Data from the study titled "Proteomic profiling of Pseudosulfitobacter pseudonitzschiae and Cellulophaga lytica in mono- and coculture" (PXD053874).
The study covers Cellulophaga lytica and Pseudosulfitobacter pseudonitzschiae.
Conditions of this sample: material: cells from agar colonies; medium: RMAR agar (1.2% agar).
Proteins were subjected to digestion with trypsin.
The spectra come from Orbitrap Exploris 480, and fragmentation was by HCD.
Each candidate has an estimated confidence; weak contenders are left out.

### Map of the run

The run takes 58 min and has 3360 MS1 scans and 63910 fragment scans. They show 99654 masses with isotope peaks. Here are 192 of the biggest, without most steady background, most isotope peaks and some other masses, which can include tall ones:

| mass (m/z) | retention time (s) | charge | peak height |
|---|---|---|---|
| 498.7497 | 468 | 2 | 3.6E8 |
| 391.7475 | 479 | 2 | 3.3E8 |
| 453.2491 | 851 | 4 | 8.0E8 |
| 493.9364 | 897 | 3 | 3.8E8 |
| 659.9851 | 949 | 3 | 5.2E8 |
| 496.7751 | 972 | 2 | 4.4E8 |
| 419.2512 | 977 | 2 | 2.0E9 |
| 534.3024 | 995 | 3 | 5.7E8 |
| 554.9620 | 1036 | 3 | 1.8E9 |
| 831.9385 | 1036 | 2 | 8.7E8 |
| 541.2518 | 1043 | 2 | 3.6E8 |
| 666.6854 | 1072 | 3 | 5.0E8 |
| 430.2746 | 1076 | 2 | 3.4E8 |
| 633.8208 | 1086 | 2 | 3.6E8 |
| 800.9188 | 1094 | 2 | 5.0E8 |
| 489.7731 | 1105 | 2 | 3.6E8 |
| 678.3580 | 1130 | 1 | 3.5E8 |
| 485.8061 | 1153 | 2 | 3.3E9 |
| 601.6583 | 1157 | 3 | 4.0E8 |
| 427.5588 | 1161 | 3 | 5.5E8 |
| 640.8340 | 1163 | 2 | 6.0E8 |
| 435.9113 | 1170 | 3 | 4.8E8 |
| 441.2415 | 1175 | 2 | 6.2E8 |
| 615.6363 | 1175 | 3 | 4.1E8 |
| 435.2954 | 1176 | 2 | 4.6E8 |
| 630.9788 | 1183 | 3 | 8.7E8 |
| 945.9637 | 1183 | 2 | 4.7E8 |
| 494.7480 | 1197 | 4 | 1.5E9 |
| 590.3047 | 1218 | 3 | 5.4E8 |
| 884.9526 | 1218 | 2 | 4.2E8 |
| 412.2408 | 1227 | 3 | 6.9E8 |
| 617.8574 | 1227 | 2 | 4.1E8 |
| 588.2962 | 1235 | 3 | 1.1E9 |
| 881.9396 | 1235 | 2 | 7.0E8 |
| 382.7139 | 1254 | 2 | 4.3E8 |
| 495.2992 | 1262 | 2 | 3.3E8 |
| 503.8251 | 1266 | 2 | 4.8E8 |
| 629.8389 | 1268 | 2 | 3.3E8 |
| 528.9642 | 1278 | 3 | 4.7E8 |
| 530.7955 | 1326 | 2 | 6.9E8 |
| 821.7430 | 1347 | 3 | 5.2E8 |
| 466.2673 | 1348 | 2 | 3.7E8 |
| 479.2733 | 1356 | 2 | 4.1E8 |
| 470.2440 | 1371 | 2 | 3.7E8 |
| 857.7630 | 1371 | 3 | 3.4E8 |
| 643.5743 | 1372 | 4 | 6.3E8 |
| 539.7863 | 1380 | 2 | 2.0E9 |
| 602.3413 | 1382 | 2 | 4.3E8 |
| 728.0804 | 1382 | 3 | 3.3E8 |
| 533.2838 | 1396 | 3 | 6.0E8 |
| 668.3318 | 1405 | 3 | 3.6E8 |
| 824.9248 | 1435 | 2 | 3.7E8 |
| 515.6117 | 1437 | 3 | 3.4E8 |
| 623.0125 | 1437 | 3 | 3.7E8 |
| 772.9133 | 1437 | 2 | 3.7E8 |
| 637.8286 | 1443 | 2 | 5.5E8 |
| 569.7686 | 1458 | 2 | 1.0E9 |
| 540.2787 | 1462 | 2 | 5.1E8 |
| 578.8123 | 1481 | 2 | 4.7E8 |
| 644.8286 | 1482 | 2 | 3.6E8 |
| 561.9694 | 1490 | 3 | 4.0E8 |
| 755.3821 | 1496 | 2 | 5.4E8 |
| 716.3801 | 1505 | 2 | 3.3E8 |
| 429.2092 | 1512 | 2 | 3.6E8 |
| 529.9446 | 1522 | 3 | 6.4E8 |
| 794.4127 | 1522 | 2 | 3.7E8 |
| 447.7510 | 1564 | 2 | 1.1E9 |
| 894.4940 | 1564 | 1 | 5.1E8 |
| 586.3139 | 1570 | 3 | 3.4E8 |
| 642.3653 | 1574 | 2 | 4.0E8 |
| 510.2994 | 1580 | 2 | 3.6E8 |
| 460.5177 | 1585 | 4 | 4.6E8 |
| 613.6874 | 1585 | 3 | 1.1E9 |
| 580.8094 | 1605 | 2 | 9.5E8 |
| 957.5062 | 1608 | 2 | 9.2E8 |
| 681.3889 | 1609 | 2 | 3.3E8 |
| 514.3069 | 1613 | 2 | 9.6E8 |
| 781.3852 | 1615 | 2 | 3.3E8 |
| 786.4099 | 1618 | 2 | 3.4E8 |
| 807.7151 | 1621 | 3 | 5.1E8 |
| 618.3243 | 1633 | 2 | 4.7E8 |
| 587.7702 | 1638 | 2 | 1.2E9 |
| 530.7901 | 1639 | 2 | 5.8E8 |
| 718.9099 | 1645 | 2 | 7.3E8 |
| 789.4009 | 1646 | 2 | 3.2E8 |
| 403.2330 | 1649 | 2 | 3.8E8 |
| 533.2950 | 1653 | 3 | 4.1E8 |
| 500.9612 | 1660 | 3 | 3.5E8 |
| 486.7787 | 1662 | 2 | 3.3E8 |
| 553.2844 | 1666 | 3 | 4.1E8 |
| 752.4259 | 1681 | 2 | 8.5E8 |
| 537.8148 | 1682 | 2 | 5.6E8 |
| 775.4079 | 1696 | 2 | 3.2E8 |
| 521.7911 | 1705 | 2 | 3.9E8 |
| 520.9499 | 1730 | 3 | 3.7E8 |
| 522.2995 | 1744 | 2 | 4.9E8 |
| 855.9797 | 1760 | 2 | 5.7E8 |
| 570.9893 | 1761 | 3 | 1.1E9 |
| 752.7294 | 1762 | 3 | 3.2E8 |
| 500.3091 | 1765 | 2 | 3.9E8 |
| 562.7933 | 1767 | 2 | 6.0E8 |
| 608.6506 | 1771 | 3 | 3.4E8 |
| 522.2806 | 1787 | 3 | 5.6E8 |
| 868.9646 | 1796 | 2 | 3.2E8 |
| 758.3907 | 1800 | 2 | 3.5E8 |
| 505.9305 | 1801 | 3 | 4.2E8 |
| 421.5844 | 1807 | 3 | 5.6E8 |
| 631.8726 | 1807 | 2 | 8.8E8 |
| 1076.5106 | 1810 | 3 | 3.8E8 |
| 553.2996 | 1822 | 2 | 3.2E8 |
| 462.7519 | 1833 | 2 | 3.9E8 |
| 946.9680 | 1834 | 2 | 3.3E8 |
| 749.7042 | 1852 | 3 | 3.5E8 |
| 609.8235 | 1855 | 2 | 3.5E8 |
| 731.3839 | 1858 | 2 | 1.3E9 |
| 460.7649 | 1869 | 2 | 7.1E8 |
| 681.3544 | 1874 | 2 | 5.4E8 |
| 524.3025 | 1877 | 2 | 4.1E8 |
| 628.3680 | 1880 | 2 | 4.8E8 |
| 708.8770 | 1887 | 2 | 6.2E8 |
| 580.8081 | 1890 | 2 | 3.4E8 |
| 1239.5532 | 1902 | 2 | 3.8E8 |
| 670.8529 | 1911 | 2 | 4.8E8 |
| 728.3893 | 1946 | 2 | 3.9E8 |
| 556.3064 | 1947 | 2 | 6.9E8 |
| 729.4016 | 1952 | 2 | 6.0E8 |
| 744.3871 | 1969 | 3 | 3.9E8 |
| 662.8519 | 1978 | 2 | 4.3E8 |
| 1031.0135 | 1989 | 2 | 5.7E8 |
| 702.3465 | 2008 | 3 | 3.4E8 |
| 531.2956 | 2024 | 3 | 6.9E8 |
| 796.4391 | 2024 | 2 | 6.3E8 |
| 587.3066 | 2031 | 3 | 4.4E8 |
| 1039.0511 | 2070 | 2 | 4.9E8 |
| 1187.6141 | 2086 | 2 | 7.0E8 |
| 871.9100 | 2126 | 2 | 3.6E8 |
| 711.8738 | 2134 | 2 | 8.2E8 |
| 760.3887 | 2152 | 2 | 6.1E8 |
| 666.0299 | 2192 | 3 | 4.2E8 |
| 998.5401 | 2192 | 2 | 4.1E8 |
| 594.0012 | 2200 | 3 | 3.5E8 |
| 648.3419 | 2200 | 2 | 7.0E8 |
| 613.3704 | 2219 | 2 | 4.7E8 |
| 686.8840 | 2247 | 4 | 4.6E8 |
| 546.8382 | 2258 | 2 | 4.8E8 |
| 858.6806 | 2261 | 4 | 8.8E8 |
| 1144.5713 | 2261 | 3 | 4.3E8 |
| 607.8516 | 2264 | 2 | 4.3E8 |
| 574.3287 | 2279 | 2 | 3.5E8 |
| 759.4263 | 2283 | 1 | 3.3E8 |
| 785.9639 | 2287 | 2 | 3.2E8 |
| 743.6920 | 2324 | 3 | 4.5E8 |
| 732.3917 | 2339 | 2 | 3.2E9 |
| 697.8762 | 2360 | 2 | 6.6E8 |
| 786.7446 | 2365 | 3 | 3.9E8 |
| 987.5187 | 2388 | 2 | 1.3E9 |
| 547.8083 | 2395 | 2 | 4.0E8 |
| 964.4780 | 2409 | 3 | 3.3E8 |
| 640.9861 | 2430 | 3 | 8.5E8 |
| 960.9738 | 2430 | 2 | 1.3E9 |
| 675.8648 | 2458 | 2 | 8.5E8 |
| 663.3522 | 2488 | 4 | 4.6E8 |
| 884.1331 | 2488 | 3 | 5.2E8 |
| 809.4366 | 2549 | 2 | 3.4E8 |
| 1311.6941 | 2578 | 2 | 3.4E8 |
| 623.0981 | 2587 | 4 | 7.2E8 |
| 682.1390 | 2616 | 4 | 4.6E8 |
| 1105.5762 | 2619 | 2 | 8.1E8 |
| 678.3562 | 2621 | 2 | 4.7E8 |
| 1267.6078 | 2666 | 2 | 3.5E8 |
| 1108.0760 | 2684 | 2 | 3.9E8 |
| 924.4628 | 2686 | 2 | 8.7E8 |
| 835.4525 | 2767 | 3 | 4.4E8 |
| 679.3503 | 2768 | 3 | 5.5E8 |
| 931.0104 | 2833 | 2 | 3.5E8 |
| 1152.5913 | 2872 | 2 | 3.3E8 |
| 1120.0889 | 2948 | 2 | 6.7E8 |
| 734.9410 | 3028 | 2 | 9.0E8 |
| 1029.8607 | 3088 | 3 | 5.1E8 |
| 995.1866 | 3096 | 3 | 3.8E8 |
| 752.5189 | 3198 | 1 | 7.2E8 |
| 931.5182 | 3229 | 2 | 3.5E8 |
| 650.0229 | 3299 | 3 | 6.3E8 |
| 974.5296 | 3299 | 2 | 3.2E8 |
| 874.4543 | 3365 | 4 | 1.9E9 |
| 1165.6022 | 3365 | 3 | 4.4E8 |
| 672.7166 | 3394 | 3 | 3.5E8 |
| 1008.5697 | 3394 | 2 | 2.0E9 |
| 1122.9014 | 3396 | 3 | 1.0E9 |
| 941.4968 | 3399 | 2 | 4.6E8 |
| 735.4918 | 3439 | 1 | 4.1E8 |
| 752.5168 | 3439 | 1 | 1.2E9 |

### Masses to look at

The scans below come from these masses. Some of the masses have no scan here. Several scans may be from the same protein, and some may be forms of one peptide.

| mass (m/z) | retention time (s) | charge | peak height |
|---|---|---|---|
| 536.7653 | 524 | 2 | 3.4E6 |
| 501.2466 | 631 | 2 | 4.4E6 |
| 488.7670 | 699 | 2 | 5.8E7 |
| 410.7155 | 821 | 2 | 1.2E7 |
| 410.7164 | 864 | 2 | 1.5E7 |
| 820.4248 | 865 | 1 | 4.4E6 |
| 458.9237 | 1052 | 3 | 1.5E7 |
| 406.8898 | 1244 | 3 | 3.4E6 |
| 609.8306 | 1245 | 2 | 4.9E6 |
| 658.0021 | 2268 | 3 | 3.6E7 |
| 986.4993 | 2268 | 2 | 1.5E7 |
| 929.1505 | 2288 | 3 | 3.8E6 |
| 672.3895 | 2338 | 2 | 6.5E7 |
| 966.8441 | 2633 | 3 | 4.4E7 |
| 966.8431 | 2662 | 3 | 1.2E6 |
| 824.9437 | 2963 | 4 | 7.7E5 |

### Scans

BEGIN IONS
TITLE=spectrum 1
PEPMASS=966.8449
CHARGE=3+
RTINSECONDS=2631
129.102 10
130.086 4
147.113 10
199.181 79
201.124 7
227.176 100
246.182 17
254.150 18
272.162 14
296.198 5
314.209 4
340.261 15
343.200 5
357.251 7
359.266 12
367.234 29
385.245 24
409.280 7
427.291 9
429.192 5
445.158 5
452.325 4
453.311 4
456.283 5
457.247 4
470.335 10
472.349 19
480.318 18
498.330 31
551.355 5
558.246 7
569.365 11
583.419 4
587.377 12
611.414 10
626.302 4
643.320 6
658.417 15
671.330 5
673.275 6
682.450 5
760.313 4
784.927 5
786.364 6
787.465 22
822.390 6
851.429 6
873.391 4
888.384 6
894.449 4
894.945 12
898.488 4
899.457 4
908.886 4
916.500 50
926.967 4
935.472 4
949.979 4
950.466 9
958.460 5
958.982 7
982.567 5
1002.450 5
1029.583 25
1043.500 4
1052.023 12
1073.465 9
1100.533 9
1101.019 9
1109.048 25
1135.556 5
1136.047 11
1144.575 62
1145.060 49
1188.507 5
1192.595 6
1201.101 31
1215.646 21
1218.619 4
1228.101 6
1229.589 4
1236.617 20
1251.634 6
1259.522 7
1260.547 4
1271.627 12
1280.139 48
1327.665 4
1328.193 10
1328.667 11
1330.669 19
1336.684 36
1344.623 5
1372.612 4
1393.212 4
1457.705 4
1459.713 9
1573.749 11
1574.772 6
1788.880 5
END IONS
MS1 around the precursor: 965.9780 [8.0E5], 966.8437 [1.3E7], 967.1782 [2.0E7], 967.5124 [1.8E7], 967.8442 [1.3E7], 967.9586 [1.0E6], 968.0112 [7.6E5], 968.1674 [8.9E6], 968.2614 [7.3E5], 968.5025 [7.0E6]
Explained peaks: 129.102 [y1-H2O], 130.086 [y1-NH3], 147.113 [y1], 199.181 [a2], 201.124 [internal LS], 227.176 [b2], 246.182 [y2], 254.150 [internal LSA-H2O], 272.162 [internal LSA], 296.198 [internal LLS-H2O], 314.209 [internal LLS], 340.261 [b3], 343.200 [internal SAIA], 359.266 [y3], 385.245 [internal LLSA], 409.280 [b4-H2O], 427.291 [b4], 445.158 [internal EEAD], 470.335 [a5], 472.349 [y4], 480.318 [b5-H2O], 498.330 [b5], 569.365 [y5-H2O], 583.419 [a6], 587.377 [y5], 611.414 [b6], 658.417 [y6], 682.450 [b7], 784.927 [b14²⁺], 787.465 [y7], 851.429 [y15²⁺], 894.945 [y16²⁺], 898.488 [y8-H2O], 916.500 [y8], 926.967 [b17-NH3²⁺], 935.472 [b17²⁺], 949.979 [y17-H2O²⁺], 950.466 [y17-NH3²⁺], 958.982 [y17²⁺], 982.567 [b9], 1029.583 [y9], 1043.500 [y18-NH3²⁺], 1052.023 [y18²⁺], 1100.533 [y19-NH3²⁺], 1109.048 [y19²⁺], 1135.556 [y20-H2O²⁺], 1136.047 [y20-NH3²⁺], 1192.595 [y21-NH3²⁺], 1201.101 [y21²⁺], 1215.646 [y11], 1228.101 [y22-NH3²⁺], 1236.617 [y22²⁺], 1271.627 [y23-NH3²⁺], 1280.139 [y23²⁺], 1327.665 [y24-H2O²⁺], 1330.669 [y12], 1336.684 [y24²⁺], 1393.212 [y25²⁺], 1459.713 [y13], 1573.749 [y14], 1788.880 [y16]
Proposed sequence: LLLSAIANWQSKNEDADIEEADLIVK
Est. probability: 99%
Protein: Large ribosomal subunit protein uL22 (rplV, F0REZ7)

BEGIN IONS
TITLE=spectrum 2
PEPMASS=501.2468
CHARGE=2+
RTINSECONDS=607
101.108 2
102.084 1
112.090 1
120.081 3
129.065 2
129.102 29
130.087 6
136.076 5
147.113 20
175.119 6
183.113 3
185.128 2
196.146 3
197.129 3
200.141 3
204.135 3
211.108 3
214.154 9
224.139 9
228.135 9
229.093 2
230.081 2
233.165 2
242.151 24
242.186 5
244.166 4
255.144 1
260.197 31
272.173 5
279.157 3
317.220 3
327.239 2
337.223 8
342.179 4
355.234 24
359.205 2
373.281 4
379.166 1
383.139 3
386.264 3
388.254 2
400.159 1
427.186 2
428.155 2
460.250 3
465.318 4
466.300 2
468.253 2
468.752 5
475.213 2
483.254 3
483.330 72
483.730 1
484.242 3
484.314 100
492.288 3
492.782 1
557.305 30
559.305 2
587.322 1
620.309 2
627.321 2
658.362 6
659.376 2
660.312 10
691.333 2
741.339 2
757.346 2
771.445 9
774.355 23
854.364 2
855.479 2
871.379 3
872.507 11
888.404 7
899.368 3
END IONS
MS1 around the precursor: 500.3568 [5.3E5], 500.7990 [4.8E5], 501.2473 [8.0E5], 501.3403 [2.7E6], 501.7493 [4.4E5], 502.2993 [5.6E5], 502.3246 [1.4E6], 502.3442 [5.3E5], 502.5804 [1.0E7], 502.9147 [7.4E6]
Explained peaks: 175.119 [y1], 200.141 [a2], 211.108 [b2-NH3], 228.135 [b2], 255.144 [y2-NH3], 272.173 [y2], 279.157 [y5²⁺], 342.179 [b3], 359.205 [y3], 379.166 [y7-NH3²⁺], 428.155 [b4-NH3], 460.250 [y4], 557.305 [y5], 660.312 [y6], 774.355 [y7], 871.379 [y8-NH3], 888.404 [y8]
Proposed sequence: LNNCPTSPR
Est. probability: 90%
Protein: Large ribosomal subunit protein uL22 (rplV, F0REZ7)

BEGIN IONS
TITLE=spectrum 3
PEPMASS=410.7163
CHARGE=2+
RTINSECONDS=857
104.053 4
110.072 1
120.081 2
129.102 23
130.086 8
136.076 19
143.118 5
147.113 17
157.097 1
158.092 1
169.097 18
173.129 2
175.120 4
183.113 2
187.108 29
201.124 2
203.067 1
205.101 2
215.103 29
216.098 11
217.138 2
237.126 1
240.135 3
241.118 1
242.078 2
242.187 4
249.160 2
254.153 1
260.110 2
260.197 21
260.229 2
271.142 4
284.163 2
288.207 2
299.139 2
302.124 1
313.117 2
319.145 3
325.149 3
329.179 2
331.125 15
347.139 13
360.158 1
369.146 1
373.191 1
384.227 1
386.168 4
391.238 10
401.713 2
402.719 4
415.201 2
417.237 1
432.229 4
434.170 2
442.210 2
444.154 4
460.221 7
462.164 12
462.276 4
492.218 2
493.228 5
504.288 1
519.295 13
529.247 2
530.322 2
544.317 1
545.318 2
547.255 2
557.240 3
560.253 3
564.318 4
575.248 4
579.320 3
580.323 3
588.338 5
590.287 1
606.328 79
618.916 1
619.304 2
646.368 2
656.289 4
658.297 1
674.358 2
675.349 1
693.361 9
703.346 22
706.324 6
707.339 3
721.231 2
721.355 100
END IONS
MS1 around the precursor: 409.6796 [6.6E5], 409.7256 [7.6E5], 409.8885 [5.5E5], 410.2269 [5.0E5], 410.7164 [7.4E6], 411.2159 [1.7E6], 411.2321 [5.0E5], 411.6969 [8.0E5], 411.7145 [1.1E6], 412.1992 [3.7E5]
Explained peaks: 104.053 [imm M], 129.102 [y1-H2O], 130.086 [y1-NH3], 147.113 [y1], 187.108 [a2], 203.067 [internal DS], 215.103 [b2], 216.098 [internal SGA], 242.187 [y2-H2O], 260.197 [y2], 331.125 [internal DSGA], 347.139 [internal SGAM], 373.191 [internal GAML], 391.238 [y3], 401.713 [parent-H2O²⁺], 462.276 [y4], 519.295 [y5], 606.328 [y6], 703.346 [y7-H2O], 721.355 [y7]
Proposed sequence: VDSGAMLK
Est. probability: 99%
Protein: Large ribosomal subunit protein uL22 (rplV, F0REZ7)

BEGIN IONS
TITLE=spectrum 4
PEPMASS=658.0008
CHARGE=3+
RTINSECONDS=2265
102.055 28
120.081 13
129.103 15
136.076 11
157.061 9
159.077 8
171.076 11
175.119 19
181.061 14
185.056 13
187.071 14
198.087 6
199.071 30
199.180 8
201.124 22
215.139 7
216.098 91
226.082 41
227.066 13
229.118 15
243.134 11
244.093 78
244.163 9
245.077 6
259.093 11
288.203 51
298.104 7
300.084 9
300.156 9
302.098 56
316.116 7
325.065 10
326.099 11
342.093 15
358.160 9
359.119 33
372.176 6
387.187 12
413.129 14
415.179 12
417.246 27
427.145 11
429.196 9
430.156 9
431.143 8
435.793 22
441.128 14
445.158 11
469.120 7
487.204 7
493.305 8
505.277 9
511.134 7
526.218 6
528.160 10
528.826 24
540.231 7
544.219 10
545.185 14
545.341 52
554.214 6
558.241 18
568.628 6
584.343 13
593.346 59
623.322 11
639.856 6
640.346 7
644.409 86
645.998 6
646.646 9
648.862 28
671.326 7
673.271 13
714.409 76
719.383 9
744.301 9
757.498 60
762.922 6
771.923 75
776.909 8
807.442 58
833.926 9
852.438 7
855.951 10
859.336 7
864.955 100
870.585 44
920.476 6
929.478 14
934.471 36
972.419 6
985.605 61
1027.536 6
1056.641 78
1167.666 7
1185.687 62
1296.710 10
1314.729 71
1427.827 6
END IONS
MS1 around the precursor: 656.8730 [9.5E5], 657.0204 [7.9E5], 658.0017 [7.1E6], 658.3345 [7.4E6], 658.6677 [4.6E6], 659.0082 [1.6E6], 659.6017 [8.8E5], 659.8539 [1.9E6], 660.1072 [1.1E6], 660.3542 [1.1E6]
Explained peaks: 102.055 [imm E], 159.077 [internal DA-CO], 175.119 [y1], 187.071 [internal DA], 201.124 [internal DI-CO], 215.139 [internal IE-CO], 216.098 [a2], 226.082 [b2-H2O], 227.066 [b2-NH3], 229.118 [internal DI], 243.134 [internal IE], 244.093 [b2], 245.077 [internal ED], 259.093 [internal EE], 288.203 [y2], 298.104 [internal EDA-H2O], 300.156 [internal ADI], 302.098 [internal DAD], 316.116 [internal EDA], 342.093 [b3-NH3], 358.160 [internal DIE], 359.119 [b3], 372.176 [internal IEE], 413.129 [b4-NH3], 415.179 [internal DADI], 417.246 [y3], 429.196 [internal ADIE], 430.156 [b4], 431.143 [internal EDAD], 435.793 [y7²⁺], 445.158 [internal EEAD], 487.204 [internal DIEE], 493.305 [y8²⁺], 528.160 [b5-NH3], 528.826 [y9²⁺], 545.185 [b5], 545.341 [y4], 584.343 [y10-H2O²⁺], 593.346 [y10²⁺], 644.409 [y5], 648.862 [y11-H2O²⁺], 714.409 [y12²⁺], 757.498 [y6], 762.922 [y13-H2O²⁺], 771.923 [y13²⁺], 807.442 [y14²⁺], 855.951 [y15-H2O²⁺], 864.955 [y15²⁺], 870.585 [y7], 920.476 [y16-H2O²⁺], 929.478 [y16²⁺], 985.605 [y8], 1056.641 [y9], 1167.666 [y10-H2O], 1185.687 [y10], 1296.710 [y11-H2O], 1314.729 [y11]
Proposed sequence: NEDADIEEADLIVKEIR
Est. probability: 99%
Protein: Large ribosomal subunit protein uL22 (rplV, F0REZ7)

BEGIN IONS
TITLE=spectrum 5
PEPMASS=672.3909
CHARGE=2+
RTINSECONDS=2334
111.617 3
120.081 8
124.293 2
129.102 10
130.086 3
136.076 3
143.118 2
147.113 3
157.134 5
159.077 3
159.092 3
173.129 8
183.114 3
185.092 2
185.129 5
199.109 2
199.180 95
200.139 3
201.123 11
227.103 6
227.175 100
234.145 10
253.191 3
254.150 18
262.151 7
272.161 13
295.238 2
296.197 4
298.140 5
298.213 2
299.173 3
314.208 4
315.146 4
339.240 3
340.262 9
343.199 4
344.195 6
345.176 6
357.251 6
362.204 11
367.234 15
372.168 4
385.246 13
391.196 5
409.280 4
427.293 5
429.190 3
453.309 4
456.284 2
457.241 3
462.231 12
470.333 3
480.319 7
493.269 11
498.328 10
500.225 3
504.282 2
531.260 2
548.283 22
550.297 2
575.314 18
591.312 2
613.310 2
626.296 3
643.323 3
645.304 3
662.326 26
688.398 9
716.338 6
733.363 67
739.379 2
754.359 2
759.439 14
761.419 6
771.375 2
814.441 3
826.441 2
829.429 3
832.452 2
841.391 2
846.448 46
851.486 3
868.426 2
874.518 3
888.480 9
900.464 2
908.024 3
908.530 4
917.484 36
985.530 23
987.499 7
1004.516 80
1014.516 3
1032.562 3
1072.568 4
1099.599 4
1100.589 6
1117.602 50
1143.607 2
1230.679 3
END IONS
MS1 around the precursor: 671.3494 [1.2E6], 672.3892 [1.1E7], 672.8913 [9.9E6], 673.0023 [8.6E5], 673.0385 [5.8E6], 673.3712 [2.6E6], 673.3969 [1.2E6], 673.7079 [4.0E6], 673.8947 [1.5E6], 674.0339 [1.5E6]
Against scan 1, the neutral mass is about 1554.75 Da lighter. The peaks in common include that scan's b2, b3, b4, b5 and y1.
Explained peaks: 129.102 [y1-H2O], 130.086 [y1-NH3], 147.113 [y1], 157.134 [internal AI-CO], 159.077 [internal SA], 159.092 [imm W], 173.129 [internal LS-CO], 183.114 [internal LS-H2O], 185.129 [internal AI], 199.180 [a2], 201.123 [internal LS], 227.175 [b2], 234.145 [y2], 254.150 [internal LSA-H2O], 272.161 [internal LSA], 296.197 [internal LLS-H2O], 299.173 [internal IAN], 314.208 [internal LLS], 315.146 [internal WQ], 340.262 [b3], 343.199 [internal SAIA], 344.195 [y3-H2O], 345.176 [y3-NH3], 362.204 [y3], 372.168 [internal ANW], 385.246 [internal LLSA], 409.280 [b4-H2O], 427.293 [b4], 429.190 [internal NWQ], 470.333 [a5], 480.319 [b5-H2O], 498.328 [b5], 500.225 [internal ANWQ], 531.260 [y4-NH3], 548.283 [y4], 550.297 [y10-H2O²⁺], 645.304 [y5-NH3], 662.326 [y5], 716.338 [y6-NH3], 733.363 [y6], 829.429 [y7-NH3], 846.448 [y7], 900.464 [y8-NH3], 917.484 [y8], 987.499 [y9-NH3], 1004.516 [y9], 1099.599 [y10-H2O], 1117.602 [y10], 1230.679 [y11]
Proposed sequence: LLLSAIANWQSK
Est. probability: 99%
Protein: Large ribosomal subunit protein uL22 (rplV, F0REZ7)

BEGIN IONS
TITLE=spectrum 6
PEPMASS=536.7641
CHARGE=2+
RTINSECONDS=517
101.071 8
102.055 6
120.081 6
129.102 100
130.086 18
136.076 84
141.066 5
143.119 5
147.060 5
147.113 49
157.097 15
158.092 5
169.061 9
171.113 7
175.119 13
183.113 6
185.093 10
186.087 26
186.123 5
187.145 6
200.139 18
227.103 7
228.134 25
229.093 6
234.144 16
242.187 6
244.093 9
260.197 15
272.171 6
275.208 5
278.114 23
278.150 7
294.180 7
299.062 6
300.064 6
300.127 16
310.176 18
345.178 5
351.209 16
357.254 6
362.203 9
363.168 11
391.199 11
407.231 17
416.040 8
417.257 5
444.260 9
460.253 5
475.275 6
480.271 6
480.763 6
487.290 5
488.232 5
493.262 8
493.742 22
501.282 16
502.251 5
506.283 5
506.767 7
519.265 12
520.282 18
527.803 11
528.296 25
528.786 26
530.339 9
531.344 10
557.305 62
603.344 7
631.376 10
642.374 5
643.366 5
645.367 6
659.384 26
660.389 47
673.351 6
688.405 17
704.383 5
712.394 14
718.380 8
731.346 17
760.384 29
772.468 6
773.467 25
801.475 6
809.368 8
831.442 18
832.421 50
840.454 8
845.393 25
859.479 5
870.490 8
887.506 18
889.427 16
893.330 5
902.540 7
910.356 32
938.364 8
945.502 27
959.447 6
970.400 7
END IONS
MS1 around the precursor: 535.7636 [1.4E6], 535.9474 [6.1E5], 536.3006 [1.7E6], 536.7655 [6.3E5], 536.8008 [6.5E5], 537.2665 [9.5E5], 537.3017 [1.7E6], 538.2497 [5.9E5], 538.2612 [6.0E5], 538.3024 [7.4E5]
Against scan 2, the neutral mass is about 71.03 Da heavier. Shared peaks include that scan's b2, y1, y2, y4 and y5. Moved by the same mass: that scan's y6 to 731.346, y7 to 845.393, y8 to 959.447.
Explained peaks: 158.092 [y1-NH3], 175.119 [y1], 200.139 [a2], 228.134 [b2], 272.171 [y2], 460.253 [y4], 557.305 [y5], 731.346 [y6], 845.393 [y7], 959.447 [y8]
Proposed sequence: LNNC[+71.0371]PTSPR
Est. probability: 90%
Protein: Large ribosomal subunit protein uL22 (rplV, F0REZ7)
Likely interfering peptide: KLNDQLQSK (2+), giving 147.113 [y1], 234.144 [y2], 242.187 [b2], 362.203 [y3], 603.344 [y5], 712.394 [b6], 832.421 [y7], 840.454 [b7], 945.502 [y8]

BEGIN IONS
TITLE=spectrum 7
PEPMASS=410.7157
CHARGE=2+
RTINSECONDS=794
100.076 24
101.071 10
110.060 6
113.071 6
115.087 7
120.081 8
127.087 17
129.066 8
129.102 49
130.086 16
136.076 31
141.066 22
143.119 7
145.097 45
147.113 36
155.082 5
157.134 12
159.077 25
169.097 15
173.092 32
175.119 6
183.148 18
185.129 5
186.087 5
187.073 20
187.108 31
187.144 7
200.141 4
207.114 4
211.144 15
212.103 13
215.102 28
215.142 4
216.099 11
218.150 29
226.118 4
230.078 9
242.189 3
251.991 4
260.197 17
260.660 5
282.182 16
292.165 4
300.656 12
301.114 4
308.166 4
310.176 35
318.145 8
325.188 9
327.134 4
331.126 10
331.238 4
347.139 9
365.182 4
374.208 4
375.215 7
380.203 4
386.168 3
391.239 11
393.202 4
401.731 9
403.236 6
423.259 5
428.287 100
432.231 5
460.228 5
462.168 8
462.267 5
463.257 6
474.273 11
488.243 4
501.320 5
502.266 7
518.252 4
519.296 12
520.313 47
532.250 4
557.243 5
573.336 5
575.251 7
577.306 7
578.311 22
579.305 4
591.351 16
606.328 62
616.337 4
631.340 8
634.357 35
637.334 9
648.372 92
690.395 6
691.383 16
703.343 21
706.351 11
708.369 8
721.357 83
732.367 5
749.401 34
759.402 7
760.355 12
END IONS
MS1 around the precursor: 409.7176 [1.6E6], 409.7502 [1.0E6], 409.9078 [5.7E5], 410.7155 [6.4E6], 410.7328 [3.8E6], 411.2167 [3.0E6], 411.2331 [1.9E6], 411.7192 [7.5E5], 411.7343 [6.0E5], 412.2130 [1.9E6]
Same precursor as scan 3. Shared peaks include scan 3's b2, y1, y2, y3, y5, y6 and y7.
Explained peaks: 129.102 [y1-H2O], 130.086 [y1-NH3], 147.113 [y1], 187.108 [a2], 215.102 [b2], 216.099 [internal SGA], 260.197 [y2], 331.126 [internal DSGA], 347.139 [internal SGAM], 374.208 [y3-NH3], 391.239 [y3], 502.266 [y5-NH3], 519.296 [y5], 606.328 [y6], 703.343 [y7-H2O], 721.357 [y7]
Proposed sequence: VDSGAMLK
Est. probability: 99%
Protein: Large ribosomal subunit protein uL22 (rplV, F0REZ7)

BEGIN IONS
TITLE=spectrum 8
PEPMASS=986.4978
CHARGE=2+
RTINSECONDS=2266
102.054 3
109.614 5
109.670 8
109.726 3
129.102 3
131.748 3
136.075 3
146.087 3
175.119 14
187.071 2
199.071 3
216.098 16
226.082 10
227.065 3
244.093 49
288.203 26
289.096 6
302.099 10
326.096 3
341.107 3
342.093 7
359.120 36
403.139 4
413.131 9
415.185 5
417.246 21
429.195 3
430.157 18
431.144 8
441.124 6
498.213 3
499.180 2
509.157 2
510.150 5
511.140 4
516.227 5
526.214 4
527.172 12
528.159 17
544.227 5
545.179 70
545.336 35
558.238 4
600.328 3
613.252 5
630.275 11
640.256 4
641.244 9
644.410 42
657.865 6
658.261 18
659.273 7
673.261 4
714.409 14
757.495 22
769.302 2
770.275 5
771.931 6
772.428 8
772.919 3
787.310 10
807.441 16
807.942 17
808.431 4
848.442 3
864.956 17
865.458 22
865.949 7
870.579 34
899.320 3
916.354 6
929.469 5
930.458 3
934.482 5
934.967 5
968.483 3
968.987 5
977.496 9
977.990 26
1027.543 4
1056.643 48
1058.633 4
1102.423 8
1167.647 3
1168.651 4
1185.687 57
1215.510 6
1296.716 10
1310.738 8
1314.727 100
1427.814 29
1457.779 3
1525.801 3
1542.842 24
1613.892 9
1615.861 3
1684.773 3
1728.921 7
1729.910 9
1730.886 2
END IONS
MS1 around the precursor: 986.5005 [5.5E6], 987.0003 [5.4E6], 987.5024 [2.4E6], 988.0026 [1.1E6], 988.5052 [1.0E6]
Same neutral mass as scan 4, in a different charge state and at about the same time. The peaks in common include that scan's y9, y10, y11, y12²⁺, y13²⁺, y14²⁺, y15²⁺ and y16²⁺.
Explained peaks: 102.054 [imm E], 175.119 [y1], 187.071 [internal DA], 216.098 [a2], 226.082 [b2-H2O], 227.065 [b2-NH3], 244.093 [b2], 288.203 [y2], 302.099 [internal DAD], 341.107 [b3-H2O], 342.093 [b3-NH3], 359.120 [b3], 413.131 [b4-NH3], 415.185 [internal DADI], 417.246 [y3], 429.195 [internal ADIE], 430.157 [b4], 431.144 [internal EDAD], 527.172 [b5-H2O], 528.159 [b5-NH3], 545.179 [b5], 545.336 [y4], 640.256 [b6-H2O], 641.244 [b6-NH3], 644.410 [y5], 657.865 [y11²⁺], 714.409 [y12²⁺], 757.495 [y6], 769.302 [b7-H2O], 771.931 [y13²⁺], 772.428 [y13²⁺ 13C], 787.310 [b7], 807.441 [y14²⁺], 807.942 [y14²⁺ 13C], 864.956 [y15²⁺], 865.458 [y15²⁺ 13C], 870.579 [y7], 899.320 [b8-NH3], 916.354 [b8], 929.469 [y16²⁺], 977.496 [parent-H2O²⁺], 977.990 [parent-NH3²⁺], 1056.643 [y9], 1102.423 [b10], 1168.651 [y10-NH3], 1185.687 [y10], 1215.510 [b11], 1296.716 [y11-H2O], 1314.727 [y11], 1427.814 [y12], 1525.801 [y13-NH3], 1542.842 [y13]
Proposed sequence: NEDADIEEADLIVKEIR
Est. probability: 99%
Protein: Large ribosomal subunit protein uL22 (rplV, F0REZ7)

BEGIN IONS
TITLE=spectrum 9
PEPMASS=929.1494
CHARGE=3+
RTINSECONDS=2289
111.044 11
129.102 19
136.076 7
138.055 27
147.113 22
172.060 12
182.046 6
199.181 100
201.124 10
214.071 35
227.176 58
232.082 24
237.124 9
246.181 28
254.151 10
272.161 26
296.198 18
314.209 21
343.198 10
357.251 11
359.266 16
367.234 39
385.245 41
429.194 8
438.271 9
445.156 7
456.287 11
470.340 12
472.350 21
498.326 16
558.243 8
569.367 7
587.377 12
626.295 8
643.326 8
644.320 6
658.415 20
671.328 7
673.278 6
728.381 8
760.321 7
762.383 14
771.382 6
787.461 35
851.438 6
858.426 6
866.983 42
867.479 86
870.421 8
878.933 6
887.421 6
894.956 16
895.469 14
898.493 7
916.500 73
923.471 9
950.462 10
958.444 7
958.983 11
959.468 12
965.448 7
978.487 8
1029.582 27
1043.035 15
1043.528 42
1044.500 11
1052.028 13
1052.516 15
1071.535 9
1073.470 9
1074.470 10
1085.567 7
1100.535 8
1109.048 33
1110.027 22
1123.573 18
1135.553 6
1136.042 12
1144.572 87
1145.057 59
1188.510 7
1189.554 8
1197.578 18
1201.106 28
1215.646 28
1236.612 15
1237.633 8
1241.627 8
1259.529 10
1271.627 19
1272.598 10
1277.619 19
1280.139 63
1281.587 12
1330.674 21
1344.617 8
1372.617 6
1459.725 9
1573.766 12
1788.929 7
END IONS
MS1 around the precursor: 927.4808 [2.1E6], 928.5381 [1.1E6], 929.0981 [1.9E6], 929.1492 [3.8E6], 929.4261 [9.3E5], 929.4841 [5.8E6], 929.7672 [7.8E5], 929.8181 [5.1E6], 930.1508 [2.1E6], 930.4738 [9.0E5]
Relative to scan 1, the neutral mass is about 113.09 Da lighter. The peaks in common include scan 1's y15²⁺, y16²⁺, y17²⁺, y18²⁺, y19²⁺, y21²⁺, y22²⁺ and y23²⁺. Moved by the same mass, divided by the ion's charge: that scan's b4 to 314.209 (b3 here), b5 to 385.245 (b4 here), b6 to 498.326 (b5 here), b7 to 569.367 (b6 here), b14²⁺ to 728.381 (b13²⁺ here).
Explained peaks: 129.102 [y1-H2O], 147.113 [y1], 199.181 [a2], 201.124 [internal LS], 227.176 [b2], 246.181 [y2], 254.151 [internal LSA-H2O], 272.161 [internal LSA], 296.198 [b3-H2O], 314.209 [b3], 343.198 [internal SAIA], 357.251 [a4], 359.266 [y3], 367.234 [b4-H2O], 385.245 [b4], 445.156 [internal EEAD], 472.350 [y4], 498.326 [b5], 569.367 [b6], 587.377 [y5], 658.415 [y6], 728.381 [b13²⁺], 787.461 [y7], 851.438 [y15²⁺], 870.421 [b16-NH3²⁺], 878.933 [b16²⁺], 894.956 [y16²⁺], 898.493 [y8-H2O], 916.500 [y8], 923.471 [parent-NH3³⁺], 950.462 [y17-NH3²⁺], 958.983 [y17²⁺], 1029.582 [y9], 1052.028 [y18²⁺], 1100.535 [y19-NH3²⁺], 1109.048 [y19²⁺], 1135.553 [y20-H2O²⁺], 1136.042 [y20-NH3²⁺], 1144.572 [y20²⁺], 1201.106 [y21²⁺], 1215.646 [y11], 1236.612 [y22²⁺], 1271.627 [y23-NH3²⁺], 1280.139 [y23²⁺], 1330.674 [y12], 1459.725 [y13], 1573.766 [y14]
Proposed sequence: LLSAIANWQSKNEDADIEEADLIVK
Est. probability: 99%
Protein: Large ribosomal subunit protein uL22 (rplV, F0REZ7)

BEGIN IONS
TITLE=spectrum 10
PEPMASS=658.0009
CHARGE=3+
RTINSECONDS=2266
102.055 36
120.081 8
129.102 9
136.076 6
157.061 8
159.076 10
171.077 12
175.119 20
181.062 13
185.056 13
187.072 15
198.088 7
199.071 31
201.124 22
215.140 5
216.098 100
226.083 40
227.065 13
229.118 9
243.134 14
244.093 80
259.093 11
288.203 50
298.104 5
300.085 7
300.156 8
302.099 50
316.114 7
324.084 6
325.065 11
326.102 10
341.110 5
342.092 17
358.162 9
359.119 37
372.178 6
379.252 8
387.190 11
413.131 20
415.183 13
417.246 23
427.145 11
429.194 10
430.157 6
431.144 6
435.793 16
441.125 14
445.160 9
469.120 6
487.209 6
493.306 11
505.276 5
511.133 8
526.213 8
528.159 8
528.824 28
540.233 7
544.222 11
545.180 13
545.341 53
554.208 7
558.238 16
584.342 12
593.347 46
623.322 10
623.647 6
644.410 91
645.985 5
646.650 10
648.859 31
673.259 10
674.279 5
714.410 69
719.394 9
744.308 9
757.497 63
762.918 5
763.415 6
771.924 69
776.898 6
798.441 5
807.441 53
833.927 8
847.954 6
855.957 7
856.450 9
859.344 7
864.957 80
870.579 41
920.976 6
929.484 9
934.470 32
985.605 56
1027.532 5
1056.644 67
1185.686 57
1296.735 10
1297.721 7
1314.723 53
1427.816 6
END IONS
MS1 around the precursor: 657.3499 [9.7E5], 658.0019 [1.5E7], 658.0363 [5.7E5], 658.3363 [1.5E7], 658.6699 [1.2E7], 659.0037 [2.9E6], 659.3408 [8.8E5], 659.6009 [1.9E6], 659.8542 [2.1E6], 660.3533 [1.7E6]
The same neutral mass as scan 8, in a different charge state and at about the same time. Shared peaks include scan 8's y10, y11, y12, y12²⁺, y13²⁺, y14²⁺, y15²⁺ and y16²⁺.
Explained peaks: 102.055 [imm E], 159.076 [internal DA-CO], 175.119 [y1], 187.072 [internal DA], 201.124 [internal DI-CO], 215.140 [internal IE-CO], 216.098 [a2], 226.083 [b2-H2O], 227.065 [b2-NH3], 229.118 [internal DI], 243.134 [internal IE], 244.093 [b2], 259.093 [internal EE], 288.203 [y2], 298.104 [internal EDA-H2O], 300.156 [internal ADI], 302.099 [internal DAD], 316.114 [internal EDA], 341.110 [b3-H2O], 342.092 [b3-NH3], 358.162 [internal DIE], 359.119 [b3], 372.178 [internal IEE], 379.252 [y6²⁺], 413.131 [b4-NH3], 415.183 [internal DADI], 417.246 [y3], 430.157 [b4], 431.144 [internal EDAD], 435.793 [y7²⁺], 445.160 [internal EEAD], 493.306 [y8²⁺], 528.159 [b5-NH3], 528.824 [y9²⁺], 545.180 [b5], 545.341 [y4], 584.342 [y10-H2O²⁺], 593.347 [y10²⁺], 644.410 [y5], 648.859 [y11-H2O²⁺], 714.410 [y12²⁺], 757.497 [y6], 762.918 [y13-H2O²⁺], 763.415 [y13-NH3²⁺], 771.924 [y13²⁺], 798.441 [y14-H2O²⁺], 807.441 [y14²⁺], 855.957 [y15-H2O²⁺], 856.450 [y15-NH3²⁺], 864.957 [y15²⁺], 870.579 [y7], 929.484 [y16²⁺], 985.605 [y8], 1056.644 [y9], 1185.686 [y10], 1314.723 [y11], 1427.816 [y12]
Proposed sequence: NEDADIEEADLIVKEIR
Est. probability: 99%
Protein: Large ribosomal subunit protein uL22 (rplV, F0REZ7)

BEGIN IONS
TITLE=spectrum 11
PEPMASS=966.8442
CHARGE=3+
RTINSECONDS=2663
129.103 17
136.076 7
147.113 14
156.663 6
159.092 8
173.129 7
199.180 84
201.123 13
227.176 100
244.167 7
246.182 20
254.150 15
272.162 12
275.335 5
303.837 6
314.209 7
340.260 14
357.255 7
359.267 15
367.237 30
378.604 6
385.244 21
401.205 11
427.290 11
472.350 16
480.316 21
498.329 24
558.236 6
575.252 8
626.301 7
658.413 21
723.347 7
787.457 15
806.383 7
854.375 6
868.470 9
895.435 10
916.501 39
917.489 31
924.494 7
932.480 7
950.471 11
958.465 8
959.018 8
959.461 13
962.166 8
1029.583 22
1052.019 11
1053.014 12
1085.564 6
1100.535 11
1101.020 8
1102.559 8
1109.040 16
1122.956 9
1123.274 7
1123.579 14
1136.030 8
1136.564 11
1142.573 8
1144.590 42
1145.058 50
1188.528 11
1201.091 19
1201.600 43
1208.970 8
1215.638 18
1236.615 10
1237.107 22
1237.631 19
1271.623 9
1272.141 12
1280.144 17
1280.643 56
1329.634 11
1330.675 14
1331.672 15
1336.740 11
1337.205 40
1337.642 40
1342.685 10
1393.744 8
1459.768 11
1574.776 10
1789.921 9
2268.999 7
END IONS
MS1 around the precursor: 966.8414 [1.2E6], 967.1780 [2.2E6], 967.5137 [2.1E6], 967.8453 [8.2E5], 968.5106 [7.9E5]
Same precursor as scan 1. The peaks in common include that scan's y9, y11, y12, y18²⁺, y19²⁺, y21²⁺, y22²⁺ and y23²⁺.
Explained peaks: 129.103 [y1-H2O], 147.113 [y1], 159.092 [imm W], 173.129 [internal LS-CO], 199.180 [a2], 201.123 [internal LS], 227.176 [b2], 246.182 [y2], 254.150 [internal LSA-H2O], 272.162 [internal LSA], 314.209 [internal LLS], 340.260 [b3], 359.267 [y3], 385.244 [internal LLSA], 427.290 [b4], 472.350 [y4], 480.316 [b5-H2O], 498.329 [b5], 658.413 [y6], 787.457 [y7], 916.501 [y8], 950.471 [y17-NH3²⁺], 1029.583 [y9], 1052.019 [y18²⁺], 1100.535 [y19-NH3²⁺], 1109.040 [y19²⁺], 1201.091 [y21²⁺], 1201.600 [y21²⁺ 13C], 1215.638 [y11], 1236.615 [y22²⁺], 1237.107 [y22²⁺ 13C], 1271.623 [y23-NH3²⁺], 1280.144 [y23²⁺], 1330.675 [y12], 1331.672 [y12 13C]
Proposed sequence: LLLSAIANWQSKNEDADIEEADLIVK
Est. probability: 99%
Protein: Large ribosomal subunit protein uL22 (rplV, F0REZ7)

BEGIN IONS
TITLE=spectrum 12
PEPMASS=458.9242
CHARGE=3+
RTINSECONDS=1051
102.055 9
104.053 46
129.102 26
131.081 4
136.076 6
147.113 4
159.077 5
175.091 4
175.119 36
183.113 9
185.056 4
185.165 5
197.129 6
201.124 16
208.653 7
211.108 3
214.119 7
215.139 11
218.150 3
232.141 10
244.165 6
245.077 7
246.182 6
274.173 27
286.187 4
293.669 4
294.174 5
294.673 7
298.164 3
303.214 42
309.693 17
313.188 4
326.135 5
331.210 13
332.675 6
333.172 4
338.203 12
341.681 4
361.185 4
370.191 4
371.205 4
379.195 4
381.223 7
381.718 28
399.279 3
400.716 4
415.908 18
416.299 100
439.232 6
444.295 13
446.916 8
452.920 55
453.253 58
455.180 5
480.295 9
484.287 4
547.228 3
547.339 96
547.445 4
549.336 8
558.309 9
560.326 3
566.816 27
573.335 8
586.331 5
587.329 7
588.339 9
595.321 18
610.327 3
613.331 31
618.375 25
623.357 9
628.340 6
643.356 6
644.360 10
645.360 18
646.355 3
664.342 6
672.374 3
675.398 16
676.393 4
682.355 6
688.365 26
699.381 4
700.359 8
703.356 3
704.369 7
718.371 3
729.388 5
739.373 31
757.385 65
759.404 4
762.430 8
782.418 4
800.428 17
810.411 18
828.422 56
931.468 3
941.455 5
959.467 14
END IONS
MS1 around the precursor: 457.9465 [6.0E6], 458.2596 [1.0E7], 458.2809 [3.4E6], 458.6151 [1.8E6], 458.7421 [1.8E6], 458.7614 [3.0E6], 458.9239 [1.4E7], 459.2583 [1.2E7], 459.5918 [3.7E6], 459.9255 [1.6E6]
Explained peaks: 102.055 [a1], 104.053 [imm M], 175.119 [y1], 208.653 [y3²⁺], 215.139 [a2], 274.173 [y4²⁺], 286.187 [y2-NH3], 298.164 [b5-H2O²⁺], 303.214 [y2], 309.693 [y5²⁺], 338.203 [y6²⁺], 341.681 [b6-H2O²⁺], 370.191 [b7-H2O²⁺], 371.205 [internal RVD], 379.195 [b7²⁺], 381.223 [b3-H2O], 381.718 [y7²⁺], 415.908 [y11³⁺], 416.299 [y3], 439.232 [y8²⁺], 452.920 [parent-H2O³⁺], 453.253 [parent-H2O³⁺ 13C], 480.295 [b4-H2O], 484.287 [internal IRVD], 547.339 [y4], 558.309 [y10-NH3²⁺], 566.816 [y10²⁺], 595.321 [b5-H2O], 613.331 [b5], 618.375 [y5], 623.357 [y11²⁺], 675.398 [y6], 682.355 [b6-H2O], 700.359 [b6], 729.388 [a7], 739.373 [b7-H2O], 757.385 [b7], 762.430 [y7], 800.428 [a8], 810.411 [b8-H2O], 828.422 [b8], 931.468 [a9], 941.455 [b9-H2O], 959.467 [b9]
Proposed sequence: EIRVDSGAMLKR
Est. probability: 99%
Protein: Large ribosomal subunit protein uL22 (rplV, F0REZ7)

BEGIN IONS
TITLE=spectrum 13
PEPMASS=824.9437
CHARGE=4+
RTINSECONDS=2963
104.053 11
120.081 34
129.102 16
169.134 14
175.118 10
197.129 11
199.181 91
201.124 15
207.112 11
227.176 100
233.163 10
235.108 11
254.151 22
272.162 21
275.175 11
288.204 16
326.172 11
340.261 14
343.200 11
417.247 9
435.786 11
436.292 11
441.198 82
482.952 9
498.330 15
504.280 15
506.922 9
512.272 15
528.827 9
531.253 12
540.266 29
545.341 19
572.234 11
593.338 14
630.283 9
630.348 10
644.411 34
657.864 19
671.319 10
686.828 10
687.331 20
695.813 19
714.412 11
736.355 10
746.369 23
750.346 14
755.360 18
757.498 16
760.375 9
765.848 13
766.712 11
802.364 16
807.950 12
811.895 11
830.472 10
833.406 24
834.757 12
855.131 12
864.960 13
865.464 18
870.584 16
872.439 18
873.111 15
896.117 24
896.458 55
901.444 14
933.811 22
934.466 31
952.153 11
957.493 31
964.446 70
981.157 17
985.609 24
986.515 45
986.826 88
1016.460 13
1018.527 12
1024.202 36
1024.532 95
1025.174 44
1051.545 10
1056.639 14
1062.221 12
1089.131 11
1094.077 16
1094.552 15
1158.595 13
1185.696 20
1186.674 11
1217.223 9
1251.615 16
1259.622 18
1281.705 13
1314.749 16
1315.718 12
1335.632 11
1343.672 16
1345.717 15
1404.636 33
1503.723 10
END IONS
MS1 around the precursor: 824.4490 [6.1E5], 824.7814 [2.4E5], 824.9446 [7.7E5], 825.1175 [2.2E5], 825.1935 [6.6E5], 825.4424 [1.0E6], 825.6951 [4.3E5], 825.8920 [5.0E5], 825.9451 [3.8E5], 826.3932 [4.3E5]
Relative to scan 1, this peptide measures about 398.23 Da heavier. The peaks in common include scan 1's b2, b3 and b5. Moved by the same mass: scan 1's y1 to 545.341 (y4 here), y2 to 644.411 (y5 here), y3 to 757.498 (y6 here), y4 to 870.584 (y7 here), y5 to 985.609 (y8 here).
Explained peaks: 175.118 [y1], 199.181 [a2], 227.176 [b2], 254.151 [internal LSA-H2O], 272.162 [internal LSA], 288.204 [y2], 340.261 [b3], 343.200 [internal SAIA], 417.247 [y3], 435.786 [y7²⁺], 436.292 [y7²⁺ 13C], 498.330 [b5], 528.827 [y9²⁺], 545.341 [y4], 593.338 [y10²⁺], 644.411 [y5], 657.864 [y11²⁺], 714.412 [y12²⁺], 757.498 [y6], 864.960 [y15²⁺], 865.464 [y15²⁺ 13C], 870.584 [y7], 872.439 [y22³⁺], 896.117 [y23³⁺], 896.458 [y23³⁺ 13C], 933.811 [y24³⁺], 957.493 [y25³⁺], 985.609 [y8], 986.515 [y17²⁺], 1024.202 [y27³⁺], 1024.532 [y27³⁺ 13C], 1056.639 [y9], 1094.077 [y19²⁺], 1185.696 [y10], 1314.749 [y11], 1343.672 [y23²⁺]
Proposed sequence: LLLSAIANWQSKNEDADIEEADLIVKEIR
Est. probability: 99%
Protein: Large ribosomal subunit protein uL22 (rplV, F0REZ7)

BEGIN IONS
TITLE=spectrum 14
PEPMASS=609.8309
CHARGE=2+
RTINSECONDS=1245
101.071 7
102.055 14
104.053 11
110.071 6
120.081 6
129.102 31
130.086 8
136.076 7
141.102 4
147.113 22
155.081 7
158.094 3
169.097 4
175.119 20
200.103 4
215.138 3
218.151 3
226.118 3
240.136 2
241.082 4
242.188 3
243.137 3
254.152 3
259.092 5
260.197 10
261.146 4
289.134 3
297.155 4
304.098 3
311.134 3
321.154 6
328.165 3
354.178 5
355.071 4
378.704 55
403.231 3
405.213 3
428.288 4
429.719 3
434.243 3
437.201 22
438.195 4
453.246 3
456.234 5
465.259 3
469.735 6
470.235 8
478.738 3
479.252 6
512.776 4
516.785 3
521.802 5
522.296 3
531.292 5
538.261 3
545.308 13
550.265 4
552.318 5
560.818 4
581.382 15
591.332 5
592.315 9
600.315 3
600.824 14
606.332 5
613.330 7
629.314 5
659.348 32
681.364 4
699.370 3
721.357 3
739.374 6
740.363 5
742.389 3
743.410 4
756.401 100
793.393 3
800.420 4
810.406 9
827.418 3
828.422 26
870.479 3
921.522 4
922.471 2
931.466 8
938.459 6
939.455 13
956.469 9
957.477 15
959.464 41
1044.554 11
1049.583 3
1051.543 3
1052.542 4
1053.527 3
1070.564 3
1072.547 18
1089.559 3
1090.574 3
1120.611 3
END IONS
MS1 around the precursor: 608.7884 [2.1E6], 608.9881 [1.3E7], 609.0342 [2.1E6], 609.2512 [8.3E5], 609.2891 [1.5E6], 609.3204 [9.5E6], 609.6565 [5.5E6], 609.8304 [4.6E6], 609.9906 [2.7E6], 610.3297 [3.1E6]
Compared with scan 12, the neutral mass is about 156.10 Da lighter. Shared peaks include scan 12's b5, b8 and b9. Shifted by that mass, divided by the ion's charge: that scan's y2 to 147.113 (y1 here), y3 to 260.197 (y2 here), y7 to 606.332 (y6 here), y11²⁺ to 545.308 (y10²⁺ here).
Explained peaks: 102.055 [a1], 104.053 [imm M], 129.102 [y1-H2O], 130.086 [y1-NH3], 147.113 [y1], 215.138 [a2], 242.188 [y2-H2O], 243.137 [b2], 260.197 [y2], 545.308 [y10²⁺], 600.824 [parent-H2O²⁺], 606.332 [y6], 613.330 [b5], 721.357 [y7], 739.374 [b7-H2O], 740.363 [b7-NH3], 810.406 [b8-H2O], 828.422 [b8], 931.466 [a9], 959.464 [b9], 1044.554 [a10], 1072.547 [b10]
Proposed sequence: EIRVDSGAMLK
Est. probability: 99%
Protein: Large ribosomal subunit protein uL22 (rplV, F0REZ7)
Likely interfering peptide: QAQKIEEEIPGAQVER (3+), giving 175.119 [y1], 200.103 [b2], 328.165 [b3], 403.231 [y3], 531.292 [y4], 659.348 [y6], 756.401 [y7], 956.469 [b8]

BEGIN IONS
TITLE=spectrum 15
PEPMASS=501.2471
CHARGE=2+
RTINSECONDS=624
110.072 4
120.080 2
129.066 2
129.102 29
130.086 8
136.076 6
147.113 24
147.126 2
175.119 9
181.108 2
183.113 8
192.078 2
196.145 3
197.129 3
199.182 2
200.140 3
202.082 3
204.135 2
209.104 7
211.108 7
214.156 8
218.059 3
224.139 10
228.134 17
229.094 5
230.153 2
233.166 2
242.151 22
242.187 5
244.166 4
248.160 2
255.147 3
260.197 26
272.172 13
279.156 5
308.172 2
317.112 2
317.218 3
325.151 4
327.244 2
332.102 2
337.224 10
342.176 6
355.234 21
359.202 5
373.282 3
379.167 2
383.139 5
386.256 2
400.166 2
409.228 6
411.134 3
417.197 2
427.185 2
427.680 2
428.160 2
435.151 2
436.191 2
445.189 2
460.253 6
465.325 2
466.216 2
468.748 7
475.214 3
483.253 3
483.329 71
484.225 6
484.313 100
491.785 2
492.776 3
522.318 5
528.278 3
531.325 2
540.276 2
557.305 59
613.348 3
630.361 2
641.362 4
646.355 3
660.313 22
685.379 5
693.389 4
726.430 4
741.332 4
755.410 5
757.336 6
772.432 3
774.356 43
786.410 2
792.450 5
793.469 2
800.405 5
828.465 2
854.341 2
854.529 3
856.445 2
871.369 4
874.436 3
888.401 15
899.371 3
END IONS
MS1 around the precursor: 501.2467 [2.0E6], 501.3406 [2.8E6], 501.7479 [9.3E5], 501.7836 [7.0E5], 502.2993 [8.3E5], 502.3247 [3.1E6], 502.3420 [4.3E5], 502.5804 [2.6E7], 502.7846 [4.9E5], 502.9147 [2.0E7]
Same precursor as scan 2 and at about the same time. Recurring here: that scan's y2, y3, y4, y5, y5²⁺, y6, y7 and y8.
Explained peaks: 175.119 [y1], 200.140 [a2], 211.108 [b2-NH3], 228.134 [b2], 255.147 [y2-NH3], 272.172 [y2], 279.156 [y5²⁺], 325.151 [b3-NH3], 332.102 [internal NNC], 342.176 [b3], 359.202 [y3], 379.167 [y7-NH3²⁺], 428.160 [b4-NH3], 436.191 [y8-NH3²⁺], 445.189 [b4], 460.253 [y4], 540.276 [y5-NH3], 557.305 [y5], 660.313 [y6], 757.336 [y7-NH3], 774.356 [y7], 871.369 [y8-NH3], 888.401 [y8]
Proposed sequence: LNNCPTSPR
Est. probability: 90%
Protein: Large ribosomal subunit protein uL22 (rplV, F0REZ7)

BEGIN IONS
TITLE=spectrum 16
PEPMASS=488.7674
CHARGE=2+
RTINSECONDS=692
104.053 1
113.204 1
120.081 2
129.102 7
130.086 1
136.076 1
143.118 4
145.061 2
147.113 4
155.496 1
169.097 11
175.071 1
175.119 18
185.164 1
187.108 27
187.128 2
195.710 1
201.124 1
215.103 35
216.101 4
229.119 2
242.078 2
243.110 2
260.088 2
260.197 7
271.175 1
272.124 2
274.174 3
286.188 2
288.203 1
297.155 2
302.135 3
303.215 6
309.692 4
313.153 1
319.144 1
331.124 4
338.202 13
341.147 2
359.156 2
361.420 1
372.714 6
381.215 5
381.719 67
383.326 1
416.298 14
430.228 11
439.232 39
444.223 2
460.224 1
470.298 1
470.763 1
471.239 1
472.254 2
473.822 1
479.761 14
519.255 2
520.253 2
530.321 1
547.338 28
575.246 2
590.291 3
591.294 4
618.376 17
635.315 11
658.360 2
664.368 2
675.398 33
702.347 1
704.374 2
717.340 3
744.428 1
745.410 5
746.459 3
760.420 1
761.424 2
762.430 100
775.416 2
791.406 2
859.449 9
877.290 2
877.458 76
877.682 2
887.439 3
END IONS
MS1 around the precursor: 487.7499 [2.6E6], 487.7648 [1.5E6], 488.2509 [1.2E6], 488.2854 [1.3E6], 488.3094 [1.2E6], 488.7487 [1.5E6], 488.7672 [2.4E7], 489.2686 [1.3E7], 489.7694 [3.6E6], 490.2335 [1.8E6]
Compared with scan 3, the neutral mass is about 156.10 Da heavier. Recurring here: scan 3's b2. Moved by the same mass: that scan's y1 to 303.215 (y2 here), y2 to 416.298 (y3 here), y3 to 547.338 (y4 here), y4 to 618.376 (y5 here), y5 to 675.398 (y6 here).
Explained peaks: 104.053 [imm M], 145.061 [internal SG], 175.119 [y1], 187.108 [a2], 215.103 [b2], 242.078 [internal DSG-H2O], 260.088 [internal DSG], 274.174 [y4²⁺], 286.188 [y2-NH3], 302.135 [b3], 303.215 [y2], 309.692 [y5²⁺], 331.124 [internal DSGA], 338.202 [y6²⁺], 341.147 [b4-H2O], 359.156 [b4], 372.714 [y7-H2O²⁺], 381.719 [y7²⁺], 416.298 [y3], 430.228 [y8-H2O²⁺], 439.232 [y8²⁺], 479.761 [parent-H2O²⁺], 547.338 [y4], 618.376 [y5], 675.398 [y6], 745.410 [y7-NH3], 762.430 [y7], 859.449 [y8-H2O], 877.458 [y8]
Proposed sequence: VDSGAMLKR
Est. probability: 99%
Protein: Large ribosomal subunit protein uL22 (rplV, F0REZ7)
Likely interfering peptide: ANGVYEAPR (2+), giving 243.110 [b3], 472.254 [y4], 635.315 [y5], 791.406 [y7]

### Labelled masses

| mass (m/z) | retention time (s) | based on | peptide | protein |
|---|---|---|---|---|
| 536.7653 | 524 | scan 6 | LNNC[+71.0371]PTSPR | rplV |
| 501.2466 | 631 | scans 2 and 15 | LNNCPTSPR | rplV |
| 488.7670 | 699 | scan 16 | VDSGAMLKR | rplV |
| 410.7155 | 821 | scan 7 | VDSGAMLK | rplV |
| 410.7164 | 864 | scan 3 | VDSGAMLK | rplV |
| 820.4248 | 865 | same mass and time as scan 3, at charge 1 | VDSGAMLK | rplV |
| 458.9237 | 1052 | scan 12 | EIRVDSGAMLKR | rplV |
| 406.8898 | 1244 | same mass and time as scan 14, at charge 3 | EIRVDSGAMLK | rplV |
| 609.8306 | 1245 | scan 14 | EIRVDSGAMLK | rplV |
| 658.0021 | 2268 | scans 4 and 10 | NEDADIEEADLIVKEIR | rplV |
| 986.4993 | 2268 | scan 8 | NEDADIEEADLIVKEIR | rplV |
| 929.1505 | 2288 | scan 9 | LLSAIANWQSKNEDADIEEADLIVK | rplV |
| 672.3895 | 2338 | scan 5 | LLLSAIANWQSK | rplV |
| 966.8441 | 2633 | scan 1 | LLLSAIANWQSKNEDADIEEADLIVK | rplV |
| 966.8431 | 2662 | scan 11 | LLLSAIANWQSKNEDADIEEADLIVK | rplV |
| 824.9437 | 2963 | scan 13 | LLLSAIANWQSKNEDADIEEADLIVKEIR | rplV |

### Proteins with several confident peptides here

- Scans 1, 2, 3, 4, 5, 6, 7, 8, 9, 10, 11, 12, 13, 14, 15 and 16: 10 peptides of Large ribosomal subunit protein uL22 (rplV, F0REZ7). These scans cover residues 24-32 and 67-104 of its 135 residues.